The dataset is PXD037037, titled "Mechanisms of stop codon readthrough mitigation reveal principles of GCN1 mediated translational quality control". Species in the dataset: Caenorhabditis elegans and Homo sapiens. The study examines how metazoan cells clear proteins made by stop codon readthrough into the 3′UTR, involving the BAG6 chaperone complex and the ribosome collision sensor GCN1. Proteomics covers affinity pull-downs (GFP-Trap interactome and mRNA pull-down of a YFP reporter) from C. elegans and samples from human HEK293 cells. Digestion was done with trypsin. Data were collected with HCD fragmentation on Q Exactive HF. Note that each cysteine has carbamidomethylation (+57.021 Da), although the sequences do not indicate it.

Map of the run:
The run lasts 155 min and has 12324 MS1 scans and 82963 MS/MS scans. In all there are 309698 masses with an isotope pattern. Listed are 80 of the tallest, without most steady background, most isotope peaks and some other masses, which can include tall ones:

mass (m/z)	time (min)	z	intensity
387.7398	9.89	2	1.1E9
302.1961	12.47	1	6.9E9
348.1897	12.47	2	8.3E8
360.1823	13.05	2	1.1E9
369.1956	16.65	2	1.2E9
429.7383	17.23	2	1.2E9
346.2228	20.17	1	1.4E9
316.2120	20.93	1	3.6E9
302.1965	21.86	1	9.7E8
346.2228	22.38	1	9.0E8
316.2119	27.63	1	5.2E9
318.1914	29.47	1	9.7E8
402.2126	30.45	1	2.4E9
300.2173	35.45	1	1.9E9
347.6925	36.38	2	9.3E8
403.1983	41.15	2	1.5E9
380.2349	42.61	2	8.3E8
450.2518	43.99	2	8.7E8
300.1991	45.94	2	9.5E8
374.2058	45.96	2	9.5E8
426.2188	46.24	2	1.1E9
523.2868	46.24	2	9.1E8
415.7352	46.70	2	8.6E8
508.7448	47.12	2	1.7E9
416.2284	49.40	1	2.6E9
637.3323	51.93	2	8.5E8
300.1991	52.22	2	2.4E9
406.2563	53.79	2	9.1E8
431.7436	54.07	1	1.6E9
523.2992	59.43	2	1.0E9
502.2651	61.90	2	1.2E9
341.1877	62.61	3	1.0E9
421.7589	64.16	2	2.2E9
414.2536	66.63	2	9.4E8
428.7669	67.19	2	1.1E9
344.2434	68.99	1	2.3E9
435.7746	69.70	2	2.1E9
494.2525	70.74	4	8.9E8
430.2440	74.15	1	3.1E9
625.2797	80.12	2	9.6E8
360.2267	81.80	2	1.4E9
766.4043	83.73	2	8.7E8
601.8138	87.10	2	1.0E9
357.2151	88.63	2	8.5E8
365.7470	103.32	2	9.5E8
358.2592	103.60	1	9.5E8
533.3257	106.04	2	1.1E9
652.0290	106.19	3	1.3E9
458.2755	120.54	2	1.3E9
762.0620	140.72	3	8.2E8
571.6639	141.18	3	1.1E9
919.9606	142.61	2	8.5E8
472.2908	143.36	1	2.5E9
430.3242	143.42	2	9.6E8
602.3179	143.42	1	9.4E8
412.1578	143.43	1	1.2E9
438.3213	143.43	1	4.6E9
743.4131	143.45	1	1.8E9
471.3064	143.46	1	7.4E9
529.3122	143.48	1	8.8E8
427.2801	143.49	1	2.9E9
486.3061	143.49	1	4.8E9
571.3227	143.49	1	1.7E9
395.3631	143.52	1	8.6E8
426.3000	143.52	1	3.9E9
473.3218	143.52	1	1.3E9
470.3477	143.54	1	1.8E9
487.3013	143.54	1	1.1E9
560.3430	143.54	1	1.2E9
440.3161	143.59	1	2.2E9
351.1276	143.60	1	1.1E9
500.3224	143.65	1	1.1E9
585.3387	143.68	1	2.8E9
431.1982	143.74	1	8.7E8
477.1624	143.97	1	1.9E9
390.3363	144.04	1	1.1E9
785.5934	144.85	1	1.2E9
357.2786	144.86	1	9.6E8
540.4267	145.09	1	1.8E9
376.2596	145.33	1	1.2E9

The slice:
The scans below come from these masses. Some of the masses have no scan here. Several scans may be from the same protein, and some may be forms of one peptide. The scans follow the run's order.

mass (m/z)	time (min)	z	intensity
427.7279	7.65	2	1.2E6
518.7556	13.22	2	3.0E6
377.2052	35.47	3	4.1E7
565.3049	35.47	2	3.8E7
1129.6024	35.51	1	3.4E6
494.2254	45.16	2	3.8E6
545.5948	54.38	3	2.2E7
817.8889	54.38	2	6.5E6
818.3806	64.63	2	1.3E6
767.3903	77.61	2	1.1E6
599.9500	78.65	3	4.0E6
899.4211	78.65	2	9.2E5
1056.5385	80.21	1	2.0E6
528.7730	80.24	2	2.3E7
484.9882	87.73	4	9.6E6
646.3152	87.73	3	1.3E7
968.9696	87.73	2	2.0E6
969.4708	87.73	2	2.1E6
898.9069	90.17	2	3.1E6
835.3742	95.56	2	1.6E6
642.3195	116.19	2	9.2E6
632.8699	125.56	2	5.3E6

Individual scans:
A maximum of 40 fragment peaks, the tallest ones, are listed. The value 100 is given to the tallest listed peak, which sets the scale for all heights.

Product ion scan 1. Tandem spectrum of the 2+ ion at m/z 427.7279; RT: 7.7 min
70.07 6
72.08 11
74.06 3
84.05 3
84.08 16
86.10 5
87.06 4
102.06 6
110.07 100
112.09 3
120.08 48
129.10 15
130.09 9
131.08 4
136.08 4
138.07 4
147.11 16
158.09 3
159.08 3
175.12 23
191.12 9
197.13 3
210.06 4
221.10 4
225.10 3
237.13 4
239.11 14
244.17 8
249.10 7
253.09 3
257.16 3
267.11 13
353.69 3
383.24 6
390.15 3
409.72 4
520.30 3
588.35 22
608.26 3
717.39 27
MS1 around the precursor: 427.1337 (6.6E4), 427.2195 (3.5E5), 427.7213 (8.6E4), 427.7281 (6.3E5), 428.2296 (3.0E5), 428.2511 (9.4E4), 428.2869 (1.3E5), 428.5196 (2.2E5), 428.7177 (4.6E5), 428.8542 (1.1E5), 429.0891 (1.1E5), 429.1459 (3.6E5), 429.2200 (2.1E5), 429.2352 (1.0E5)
Annotation:
y1 +R 175.12
y5 588.35
y6 +E 717.39
b2 +HE 267.11
y1-NH3 158.09
y2-NH3 257.16
b2-H2O 249.10
a2 239.11
imm V 72.08
imm T 74.06
imm E-H2O 84.05
imm N 87.06
imm E 102.06
imm H 110.07
imm R-NH3 112.09
Possible peptides:
* HENTVVR, high
From: Calcium/calmodulin-dependent protein kinase type II (unc-43, O62305)

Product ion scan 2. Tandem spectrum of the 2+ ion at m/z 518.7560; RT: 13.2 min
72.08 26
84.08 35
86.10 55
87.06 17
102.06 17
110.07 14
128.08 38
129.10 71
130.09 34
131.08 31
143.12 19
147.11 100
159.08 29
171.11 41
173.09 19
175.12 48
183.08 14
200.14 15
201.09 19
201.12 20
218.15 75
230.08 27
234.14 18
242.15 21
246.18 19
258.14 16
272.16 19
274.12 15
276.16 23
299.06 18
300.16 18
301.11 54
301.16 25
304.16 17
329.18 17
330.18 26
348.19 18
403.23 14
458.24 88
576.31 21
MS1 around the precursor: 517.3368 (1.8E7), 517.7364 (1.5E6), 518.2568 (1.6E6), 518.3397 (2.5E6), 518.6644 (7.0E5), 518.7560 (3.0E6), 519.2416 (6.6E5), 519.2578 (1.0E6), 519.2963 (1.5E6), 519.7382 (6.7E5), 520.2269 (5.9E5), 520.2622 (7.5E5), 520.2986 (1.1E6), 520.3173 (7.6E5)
Annotation:
y1 +R 175.12
y6 576.31
b2 +SA 159.08
a2 131.08
imm V 72.08
imm N 87.06
Possible peptides:
* SANSTASSVGR, moderate
* ASVACGPM(ox)VK at M+1, very low
The evidence is split between these peptides.
From: LEM protein 2 (lem-2, Q9XTB5), if the peptide is right

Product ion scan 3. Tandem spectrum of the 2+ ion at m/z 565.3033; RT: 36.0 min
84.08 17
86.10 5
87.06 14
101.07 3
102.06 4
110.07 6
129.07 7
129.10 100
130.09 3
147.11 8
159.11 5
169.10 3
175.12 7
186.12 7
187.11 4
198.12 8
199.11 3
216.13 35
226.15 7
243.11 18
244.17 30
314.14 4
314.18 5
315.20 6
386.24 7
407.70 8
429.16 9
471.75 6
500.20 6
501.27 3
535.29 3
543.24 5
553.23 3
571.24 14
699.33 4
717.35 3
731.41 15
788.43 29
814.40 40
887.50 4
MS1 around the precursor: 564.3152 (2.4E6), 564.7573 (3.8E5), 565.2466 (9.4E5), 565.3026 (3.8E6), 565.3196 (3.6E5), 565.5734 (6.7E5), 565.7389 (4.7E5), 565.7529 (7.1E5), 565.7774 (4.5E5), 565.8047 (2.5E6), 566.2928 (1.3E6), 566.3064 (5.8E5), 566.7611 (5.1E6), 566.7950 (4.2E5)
Annotation:
y1 +R 175.12
y5 535.29
y7 +PV 731.41
y8 +G 788.43
y9 +V 887.50
y10++ +N 501.27
b2 +GA 129.07
b3 +N 243.11
a2 101.07
imm N 87.06
Possible peptides:
* GANVGPVTGTTR, very high
From: LEM protein 2 (lem-2, Q9XTB5)

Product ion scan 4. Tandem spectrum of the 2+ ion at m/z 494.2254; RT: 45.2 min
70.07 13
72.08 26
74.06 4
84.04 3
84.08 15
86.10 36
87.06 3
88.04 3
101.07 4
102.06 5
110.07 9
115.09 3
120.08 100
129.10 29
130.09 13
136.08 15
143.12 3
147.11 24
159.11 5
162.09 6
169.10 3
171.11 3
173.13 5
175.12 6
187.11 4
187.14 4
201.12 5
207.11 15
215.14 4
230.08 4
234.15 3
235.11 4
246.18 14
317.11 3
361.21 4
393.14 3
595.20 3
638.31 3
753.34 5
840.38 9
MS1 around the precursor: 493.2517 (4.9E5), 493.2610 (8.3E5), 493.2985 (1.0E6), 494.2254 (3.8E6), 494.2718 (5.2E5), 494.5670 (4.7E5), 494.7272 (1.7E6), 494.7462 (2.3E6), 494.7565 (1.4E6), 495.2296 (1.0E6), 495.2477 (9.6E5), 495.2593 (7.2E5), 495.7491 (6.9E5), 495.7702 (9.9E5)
Annotation:
y1 +K 147.11
y2 +V 246.18
y3 +D 361.21
y5 +NY 638.31
y6 +D 753.34
y7 +S 840.38
b2 +FS 235.11
y1-H2O 129.10
y1-NH3 130.09
a2 207.11
DN internal 230.08
SDN internal 317.11
DNY internal 393.14
imm V 72.08
imm K-NH3 84.08
imm N 87.06
imm D 88.04
imm F 120.08
imm Y 136.08
Possible peptides:
* FSDNYDVK, very high
From: Calcium/calmodulin-dependent protein kinase type II (unc-43, O62305)

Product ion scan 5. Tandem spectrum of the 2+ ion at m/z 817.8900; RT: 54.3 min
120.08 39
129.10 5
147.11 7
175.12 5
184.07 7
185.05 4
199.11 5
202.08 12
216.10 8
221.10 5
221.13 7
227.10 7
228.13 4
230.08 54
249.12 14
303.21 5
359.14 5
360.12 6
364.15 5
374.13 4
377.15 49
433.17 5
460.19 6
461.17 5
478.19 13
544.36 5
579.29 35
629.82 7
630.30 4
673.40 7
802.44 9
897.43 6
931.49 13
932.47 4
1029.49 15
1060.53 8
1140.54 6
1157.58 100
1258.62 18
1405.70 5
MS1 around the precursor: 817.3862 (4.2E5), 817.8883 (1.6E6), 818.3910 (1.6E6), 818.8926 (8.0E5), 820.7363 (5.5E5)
Annotation:
y1 +K 147.11
y2 +R 303.21
y4 +QI 544.36
y5 +E 673.40
y6 +E 802.44
y7 +E 931.49
y8 +E 1060.53
y9 +P 1157.58
y9++ 579.29
y10 +T 1258.62
y10++ 629.82
y11 +F 1405.70
b2 +ND 230.08
b3 +F 377.15
b4 +T 478.19
y1-H2O 129.10
b3-H2O 359.14
b3-NH3 360.12
b4-H2O 460.19
b4-NH3 461.17
a2 202.08
TP internal 199.11
FT-CO internal 221.13
PE internal 227.10
FT internal 249.12
DFT internal 364.15
imm F 120.08
Possible peptides:
* NDFTPEEEEQIRK, very high
From: Skp1-related protein (skr-1, G5ECU1)

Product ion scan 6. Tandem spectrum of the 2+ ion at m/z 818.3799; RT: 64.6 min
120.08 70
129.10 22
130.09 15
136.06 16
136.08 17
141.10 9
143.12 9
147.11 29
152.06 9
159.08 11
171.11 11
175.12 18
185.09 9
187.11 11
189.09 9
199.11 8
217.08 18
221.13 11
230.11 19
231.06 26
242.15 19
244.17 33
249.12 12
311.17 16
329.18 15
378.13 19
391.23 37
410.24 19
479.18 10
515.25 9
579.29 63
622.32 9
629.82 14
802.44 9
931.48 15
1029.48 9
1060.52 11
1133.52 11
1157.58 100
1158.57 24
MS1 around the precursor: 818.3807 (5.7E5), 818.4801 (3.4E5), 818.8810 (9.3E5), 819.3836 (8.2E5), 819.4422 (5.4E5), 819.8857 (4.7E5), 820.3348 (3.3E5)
Compared with scan 5, the neutral mass is about 0.98 Da heavier. Recurring here: scan 5's y1, y6, y7, y9, y9++ and y10++. Moved by the same mass: that scan's b2 to 231.06, b3 to 378.13, b4 to 479.18.
Annotation:
y1 +K 147.11
y6 802.44
y7 +E 931.48
y9 +PE 1157.58
y9++ 579.29
y10++ +T 629.82
b2 +N(deam)D 231.06
b3 +F 378.13
b4 +T 479.18
y1-H2O 129.10
y1-NH3 130.09
TP-CO internal 171.11
TP internal 199.11
FT-CO internal 221.13
QI internal 242.15
FT internal 249.12
imm F 120.08
Possible peptides:
* N(deam)DFTPEEEEQIRK, very high
From: Skp1-related protein (skr-1, G5ECU1)

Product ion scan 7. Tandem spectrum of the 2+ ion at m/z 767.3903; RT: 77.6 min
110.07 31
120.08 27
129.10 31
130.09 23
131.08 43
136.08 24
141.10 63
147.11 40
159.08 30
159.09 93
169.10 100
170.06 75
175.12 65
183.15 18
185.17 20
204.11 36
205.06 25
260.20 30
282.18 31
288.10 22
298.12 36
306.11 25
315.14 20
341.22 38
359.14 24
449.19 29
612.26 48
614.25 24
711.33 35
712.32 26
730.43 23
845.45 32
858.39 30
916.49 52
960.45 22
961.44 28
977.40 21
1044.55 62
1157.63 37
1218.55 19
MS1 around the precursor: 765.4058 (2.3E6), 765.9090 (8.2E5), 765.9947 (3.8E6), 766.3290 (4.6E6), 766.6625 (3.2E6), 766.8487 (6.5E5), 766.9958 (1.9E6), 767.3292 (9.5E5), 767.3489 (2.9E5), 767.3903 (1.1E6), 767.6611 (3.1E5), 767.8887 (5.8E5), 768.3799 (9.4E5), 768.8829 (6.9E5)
Annotation:
y1 +R 175.12
y6 730.43
y7 +D 845.45
y8 +A 916.49
y9 +Q 1044.55
y10 +L 1157.63
b2 +GM(ox) 205.06
b3 +T 306.11
b3-H2O 288.10
b4-H2O 359.14
Possible peptides:
* GM(ox)TALQADTVQNLR, very high
From: Defective in cullin neddylation protein 1 (dcn-1, Q9U3C8)

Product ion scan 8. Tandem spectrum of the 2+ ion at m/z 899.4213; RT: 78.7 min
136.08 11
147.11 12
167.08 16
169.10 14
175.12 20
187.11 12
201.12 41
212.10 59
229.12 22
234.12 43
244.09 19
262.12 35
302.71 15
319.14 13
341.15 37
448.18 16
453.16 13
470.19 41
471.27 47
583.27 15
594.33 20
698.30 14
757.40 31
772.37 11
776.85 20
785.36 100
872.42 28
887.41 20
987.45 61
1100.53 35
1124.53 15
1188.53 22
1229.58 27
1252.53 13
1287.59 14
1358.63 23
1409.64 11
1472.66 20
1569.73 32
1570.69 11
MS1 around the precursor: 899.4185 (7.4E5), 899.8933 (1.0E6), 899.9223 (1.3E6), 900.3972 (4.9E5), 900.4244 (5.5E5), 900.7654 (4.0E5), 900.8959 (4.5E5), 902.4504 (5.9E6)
Annotation:
y1 +K 147.11
y5 594.33
y6 +Y 757.40
y7 +D 872.42
y8 +D 987.45
y9 +I 1100.53
y10 +E 1229.58
y11 +E 1358.63
y12 +N 1472.66
y13++ +P 785.36
b2 +VE 229.12
b6 698.30
y13-NH3++ 776.85
a2 201.12
PN internal 212.10
NE internal 244.09
EPN internal 341.15
EPNE internal 470.19
PNEEI internal 583.27
imm Y 136.08
Possible peptides:
* VEPNEEIDDYSGFRK, very high
From: Serpentine Receptor, class R (srr-4, O44618)
Likely interfering peptide: NFGEVDSVDM(ox)M(ox)APGAAR [z=2] - y1 175.12, b2 262.12, b3 319.14, b4 448.18, y5 471.27, y12 1252.53

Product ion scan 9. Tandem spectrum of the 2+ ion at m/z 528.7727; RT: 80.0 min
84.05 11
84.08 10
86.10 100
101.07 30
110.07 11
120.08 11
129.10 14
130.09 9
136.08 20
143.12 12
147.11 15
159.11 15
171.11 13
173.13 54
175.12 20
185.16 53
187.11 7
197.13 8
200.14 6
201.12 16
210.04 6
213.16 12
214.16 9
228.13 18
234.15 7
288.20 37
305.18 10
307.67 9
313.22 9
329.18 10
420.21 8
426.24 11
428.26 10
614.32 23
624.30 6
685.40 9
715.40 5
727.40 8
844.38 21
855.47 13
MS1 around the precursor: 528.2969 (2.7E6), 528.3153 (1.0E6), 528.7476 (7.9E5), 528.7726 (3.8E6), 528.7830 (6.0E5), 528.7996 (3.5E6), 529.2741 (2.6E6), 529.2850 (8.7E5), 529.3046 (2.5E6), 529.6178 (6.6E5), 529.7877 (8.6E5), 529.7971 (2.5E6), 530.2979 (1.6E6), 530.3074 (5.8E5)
Annotation:
y1 +K 147.11
y2 +S 234.15
y3 +A 305.18
y4 +D 420.21
y6 +GF 624.30
y8 +GY 844.38
b2 +VL 213.16
y1-H2O 129.10
y1-NH3 130.09
a2 185.16
LG-CO internal 143.12
LG internal 171.11
imm K-NH3 84.08
imm L/I 86.10
imm F 120.08
imm Y 136.08
Possible peptides:
* VLGYGFDASK, very high
From: LEM protein 2 (lem-2, Q9XTB5)

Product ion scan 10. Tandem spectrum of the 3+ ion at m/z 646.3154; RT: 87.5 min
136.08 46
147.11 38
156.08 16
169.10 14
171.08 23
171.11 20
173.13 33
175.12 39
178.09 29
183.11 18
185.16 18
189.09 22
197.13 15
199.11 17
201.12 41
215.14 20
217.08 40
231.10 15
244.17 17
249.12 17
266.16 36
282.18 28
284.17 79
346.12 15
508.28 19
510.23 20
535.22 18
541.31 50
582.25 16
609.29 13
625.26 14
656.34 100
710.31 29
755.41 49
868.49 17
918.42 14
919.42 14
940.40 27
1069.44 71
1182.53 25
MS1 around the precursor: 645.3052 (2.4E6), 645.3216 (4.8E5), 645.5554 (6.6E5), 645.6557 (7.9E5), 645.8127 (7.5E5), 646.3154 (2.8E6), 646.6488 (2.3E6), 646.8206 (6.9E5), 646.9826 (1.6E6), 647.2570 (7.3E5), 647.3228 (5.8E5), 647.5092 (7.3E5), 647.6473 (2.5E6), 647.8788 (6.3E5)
Annotation:
y1 +K 147.11
y2 +H 284.17
y5 +GSI 541.31
y6 +D 656.34
y7 +V 755.41
y8 +L 868.49
b2 +TD 217.08
b3 +E 346.12
b5 +VH 582.25
b6 +Q 710.31
b8 +TE 940.40
b9 +E 1069.44
b9++ 535.22
b10 +L 1182.53
y2-H2O 266.16
a2 189.09
SI-CO internal 173.13
SI-H2O internal 183.11
SI internal 201.12
TE internal 231.10
Possible peptides:
* TDEVHQTEELVDGSIHK, very high
From: Serpentine Receptor, class R (srr-4, O44618)

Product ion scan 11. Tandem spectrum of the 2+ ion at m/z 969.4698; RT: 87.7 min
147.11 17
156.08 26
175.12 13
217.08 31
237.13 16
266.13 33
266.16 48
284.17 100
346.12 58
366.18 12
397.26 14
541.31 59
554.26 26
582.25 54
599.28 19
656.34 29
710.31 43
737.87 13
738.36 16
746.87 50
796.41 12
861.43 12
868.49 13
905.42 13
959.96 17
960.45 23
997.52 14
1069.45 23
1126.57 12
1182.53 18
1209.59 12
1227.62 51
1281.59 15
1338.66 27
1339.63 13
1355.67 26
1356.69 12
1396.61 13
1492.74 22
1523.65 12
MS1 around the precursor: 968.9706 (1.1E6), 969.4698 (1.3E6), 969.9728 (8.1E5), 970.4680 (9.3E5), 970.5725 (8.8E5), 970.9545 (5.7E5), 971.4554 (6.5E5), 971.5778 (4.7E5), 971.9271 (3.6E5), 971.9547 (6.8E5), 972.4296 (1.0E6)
Annotation:
y1 +K 147.11
y2 +H 284.17
y3 +I 397.26
y5 +GS 541.31
y6 +D 656.34
y8 +LV 868.49
y9 +E 997.52
y10 +E 1126.57
y11 +T 1227.62
y12 +Q 1355.67
y13 +H 1492.74
y13++ 746.87
y14++ +V 796.41
b2 +TD 217.08
b3 +E 346.12
b5 +VH 582.25
b6 +Q 710.31
b9 +TEE 1069.45
b10 +L 1182.53
b11 +V 1281.59
b12 +D 1396.61
y2-H2O 266.16
y12-NH3 1338.66
y13-H2O++ 737.87
y13-NH3++ 738.36
b14-NH3 1523.65
a5 554.26
p-H2O++ 959.96
p-NH3++ 960.45
VH internal 237.13
HQ internal 266.13
EVH internal 366.18
Possible peptides:
* TDEVHQTEELVDGSIHK at M+1, very high
From: Serpentine Receptor, class R (srr-4, O44618)

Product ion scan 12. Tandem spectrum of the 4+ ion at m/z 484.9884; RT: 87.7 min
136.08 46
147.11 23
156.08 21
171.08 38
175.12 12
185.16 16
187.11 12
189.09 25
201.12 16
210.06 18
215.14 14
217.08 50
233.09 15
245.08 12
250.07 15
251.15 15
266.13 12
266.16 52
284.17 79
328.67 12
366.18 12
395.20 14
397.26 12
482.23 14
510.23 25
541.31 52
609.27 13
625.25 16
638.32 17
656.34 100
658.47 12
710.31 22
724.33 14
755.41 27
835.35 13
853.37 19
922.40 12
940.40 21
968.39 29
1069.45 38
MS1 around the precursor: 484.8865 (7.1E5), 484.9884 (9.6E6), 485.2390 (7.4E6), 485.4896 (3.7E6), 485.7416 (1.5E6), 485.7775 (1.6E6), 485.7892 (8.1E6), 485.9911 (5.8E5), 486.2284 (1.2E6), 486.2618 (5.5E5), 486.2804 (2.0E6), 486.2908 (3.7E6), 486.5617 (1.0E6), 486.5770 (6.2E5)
The same neutral mass as scan 10, at another charge and at about the same time. The peaks in common include scan 10's b6, b8, b9, y1, y2, y5, y6 and y7.
Annotation:
y1 +K 147.11
y2 +H 284.17
y3 +I 397.26
y5 +GS 541.31
y6 +D 656.34
y6++ 328.67
y7 +V 755.41
b2 +TD 217.08
b6 710.31
b8 +TE 940.40
b9 +E 1069.45
y2-H2O 266.16
y6-H2O 638.32
b8-H2O 922.40
a2 189.09
SI internal 201.12
DE internal 245.08
IH internal 251.15
HQ internal 266.13
EVH internal 366.18
GSIH internal 395.20
Possible peptides:
* TDEVHQTEELVDGSIHK, very high
From: Serpentine Receptor, class R (srr-4, O44618)

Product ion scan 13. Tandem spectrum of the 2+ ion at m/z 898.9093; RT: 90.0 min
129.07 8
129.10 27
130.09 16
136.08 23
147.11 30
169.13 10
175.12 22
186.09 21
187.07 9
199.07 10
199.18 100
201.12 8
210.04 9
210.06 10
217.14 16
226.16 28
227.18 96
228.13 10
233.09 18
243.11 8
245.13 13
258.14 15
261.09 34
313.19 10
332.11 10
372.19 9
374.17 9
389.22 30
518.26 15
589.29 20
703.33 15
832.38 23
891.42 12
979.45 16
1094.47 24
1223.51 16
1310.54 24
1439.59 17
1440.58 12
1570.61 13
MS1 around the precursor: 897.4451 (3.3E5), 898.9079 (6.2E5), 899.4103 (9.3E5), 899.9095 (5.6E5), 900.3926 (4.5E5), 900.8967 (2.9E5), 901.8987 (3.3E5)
Annotation:
y1 +K 147.11
y3 +NQ 389.22
y4 +E 518.26
y5 +A 589.29
y7 +EN 832.38
y8 +F 979.45
y10 +ED 1223.51
y11 +S 1310.54
y12 +E 1439.59
b2 +IL 227.18
b6 703.33
b9 +DFE 1094.47
y1-H2O 129.10
y1-NH3 130.09
y2-NH3 258.14
y3-NH3 372.19
a2 199.18
NA internal 186.09
LM-CO internal 217.14
ME-CO internal 233.09
NQ internal 243.11
LM internal 245.13
ME internal 261.09
SED internal 332.11
LME internal 374.17
Possible peptides:
* ILMESEDFENAENQK, very high
From: Serpentine Receptor, class R (srr-4, O44618)

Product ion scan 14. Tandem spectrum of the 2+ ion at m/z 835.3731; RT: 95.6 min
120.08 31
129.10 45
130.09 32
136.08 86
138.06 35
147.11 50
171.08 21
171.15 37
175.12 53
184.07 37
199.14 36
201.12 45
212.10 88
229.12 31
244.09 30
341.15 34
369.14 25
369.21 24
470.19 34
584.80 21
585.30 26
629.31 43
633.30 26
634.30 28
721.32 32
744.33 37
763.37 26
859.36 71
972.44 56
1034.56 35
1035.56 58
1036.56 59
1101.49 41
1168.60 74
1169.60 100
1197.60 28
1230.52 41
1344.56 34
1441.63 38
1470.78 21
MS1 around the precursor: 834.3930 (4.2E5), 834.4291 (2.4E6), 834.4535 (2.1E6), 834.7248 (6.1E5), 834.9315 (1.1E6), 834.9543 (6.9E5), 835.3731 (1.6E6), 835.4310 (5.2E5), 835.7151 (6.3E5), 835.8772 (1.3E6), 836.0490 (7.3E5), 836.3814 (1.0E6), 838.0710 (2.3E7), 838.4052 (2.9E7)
Relative to scan 8, this peptide measures about 128.10 Da lighter. The peaks in common include scan 8's b2. Moved by the same mass: scan 8's y6 to 629.31 (y5 here), y7 to 744.33 (y6 here), y8 to 859.36 (y7 here), y9 to 972.44 (y8 here), y10 to 1101.49 (y9 here).
Annotation:
y1 +R 175.12
y5 629.31
y6 +D 744.33
y7 +D 859.36
y8 +I 972.44
y9 +E 1101.49
y10 +E 1230.52
y11 +N 1344.56
y12 +P 1441.63
y12++ 721.32
b2 +VE 229.12
a2 201.12
EPN internal 341.15
EPNE internal 470.19
imm F 120.08
imm Y 136.08
Possible peptides:
* VEPNEEIDDYSGFR, very high
From: Serpentine Receptor, class R (srr-4, O44618)

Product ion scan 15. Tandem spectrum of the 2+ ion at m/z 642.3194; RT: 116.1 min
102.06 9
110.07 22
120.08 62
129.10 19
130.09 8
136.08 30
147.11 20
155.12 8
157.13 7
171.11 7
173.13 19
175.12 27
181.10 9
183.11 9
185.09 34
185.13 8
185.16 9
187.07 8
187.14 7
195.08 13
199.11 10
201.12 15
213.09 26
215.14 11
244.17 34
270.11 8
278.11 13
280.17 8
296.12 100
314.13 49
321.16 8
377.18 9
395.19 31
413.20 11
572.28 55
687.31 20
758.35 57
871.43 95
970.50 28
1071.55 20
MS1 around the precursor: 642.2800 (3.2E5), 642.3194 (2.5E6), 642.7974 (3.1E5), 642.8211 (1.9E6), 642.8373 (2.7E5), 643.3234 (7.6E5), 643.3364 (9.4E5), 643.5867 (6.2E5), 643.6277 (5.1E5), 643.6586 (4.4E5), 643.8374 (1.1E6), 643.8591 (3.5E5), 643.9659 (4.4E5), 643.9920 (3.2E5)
Annotation:
y1 +R 175.12
y4 +FSY 572.28
y5 +D 687.31
y6 +A 758.35
y7 +I 871.43
y8 +V 970.50
y9 +T 1071.55
b2 +DP 213.09
b3 +T 314.13
b4 +V 413.20
y2-NH3 321.16
b2-H2O 195.08
b3-H2O 296.12
b4-H2O 395.19
a2 185.09
IA-CO internal 157.13
PT-CO internal 171.11
TV-CO internal 173.13
PT-H2O internal 181.10
TV-H2O internal 183.11
IA internal 185.13
AD internal 187.07
PT internal 199.11
TV internal 201.12
imm F 120.08
imm Y 136.08
Possible peptides:
* DPTVIADFSYR, very high
From: Serpentine Receptor, class R (srr-4, O44618)

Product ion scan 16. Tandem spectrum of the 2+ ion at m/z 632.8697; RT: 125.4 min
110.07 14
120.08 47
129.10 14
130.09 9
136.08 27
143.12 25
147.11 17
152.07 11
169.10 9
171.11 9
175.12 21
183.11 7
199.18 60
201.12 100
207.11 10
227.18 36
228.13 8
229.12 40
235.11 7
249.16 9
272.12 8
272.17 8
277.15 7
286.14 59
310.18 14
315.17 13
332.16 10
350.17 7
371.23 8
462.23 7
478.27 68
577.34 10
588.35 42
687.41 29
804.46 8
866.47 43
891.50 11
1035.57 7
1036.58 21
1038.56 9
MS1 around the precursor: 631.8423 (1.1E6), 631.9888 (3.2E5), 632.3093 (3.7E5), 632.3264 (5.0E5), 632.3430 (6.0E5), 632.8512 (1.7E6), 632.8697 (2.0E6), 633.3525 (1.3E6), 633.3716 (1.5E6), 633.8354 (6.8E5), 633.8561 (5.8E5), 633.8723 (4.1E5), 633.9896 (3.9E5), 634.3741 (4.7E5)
Annotation:
y1 +K 147.11
y2 +Y 310.18
y4 +PA 478.27
y5 +V 577.34
y8 +GAV 804.46
y9 +S 891.50
y10 +F 1038.56
b2 +IL 227.18
y1-H2O 129.10
y1-NH3 130.09
a2 199.18
GAV internal 228.13
SGAV internal 315.17
PAY internal 332.16
imm F 120.08
imm Y 136.08
Possible peptides:
* ILFSGAVVPAYK, very high
From: Serpentine Receptor, class R (srr-4, O44618)

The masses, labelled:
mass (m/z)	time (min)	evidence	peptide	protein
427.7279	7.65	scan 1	HENTVVR	unc-43
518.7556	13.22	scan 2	SANSTASSVGR (uncertain)	lem-2, if the peptide is right
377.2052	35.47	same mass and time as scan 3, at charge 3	GANVGPVTGTTR	lem-2
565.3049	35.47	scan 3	GANVGPVTGTTR	lem-2
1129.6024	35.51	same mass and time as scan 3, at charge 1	GANVGPVTGTTR	lem-2
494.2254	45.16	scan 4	FSDNYDVK	unc-43
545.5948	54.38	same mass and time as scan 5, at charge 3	NDFTPEEEEQIRK	skr-1
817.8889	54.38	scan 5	NDFTPEEEEQIRK	skr-1
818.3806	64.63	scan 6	N(deam)DFTPEEEEQIRK	skr-1
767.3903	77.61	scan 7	GM(ox)TALQADTVQNLR	dcn-1
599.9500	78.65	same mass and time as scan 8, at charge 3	VEPNEEIDDYSGFRK	srr-4
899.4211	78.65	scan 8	VEPNEEIDDYSGFRK	srr-4
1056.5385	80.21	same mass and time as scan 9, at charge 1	VLGYGFDASK	lem-2
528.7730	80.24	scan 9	VLGYGFDASK	lem-2
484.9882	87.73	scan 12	TDEVHQTEELVDGSIHK	srr-4
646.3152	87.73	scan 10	TDEVHQTEELVDGSIHK	srr-4
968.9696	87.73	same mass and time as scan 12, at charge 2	TDEVHQTEELVDGSIHK	srr-4
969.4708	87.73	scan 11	TDEVHQTEELVDGSIHK at M+1	srr-4
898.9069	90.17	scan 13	ILMESEDFENAENQK	srr-4
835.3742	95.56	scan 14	VEPNEEIDDYSGFR	srr-4
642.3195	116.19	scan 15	DPTVIADFSYR	srr-4
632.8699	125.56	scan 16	ILFSGAVVPAYK	srr-4

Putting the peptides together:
- Scans 1 and 4: 2 peptides of Calcium/calmodulin-dependent protein kinase type II (unc-43, O62305). These scans cover residues 8-15 and 554-560 of its 720 residues.
- Scans 3 and 9: 2 peptides of LEM protein 2 (lem-2, Q9XTB5). These scans cover residues 20-31 and 279-288 of its 500 residues. Scan 2 may belong here too.
- Scans 8, 10, 11, 12, 13, 14, 15 and 16: 6 peptides of Serpentine Receptor, class R (srr-4, O44618). These scans cover residues 3-19, 133-147, 173-184, 235-245 and 327-341 of its 403 residues.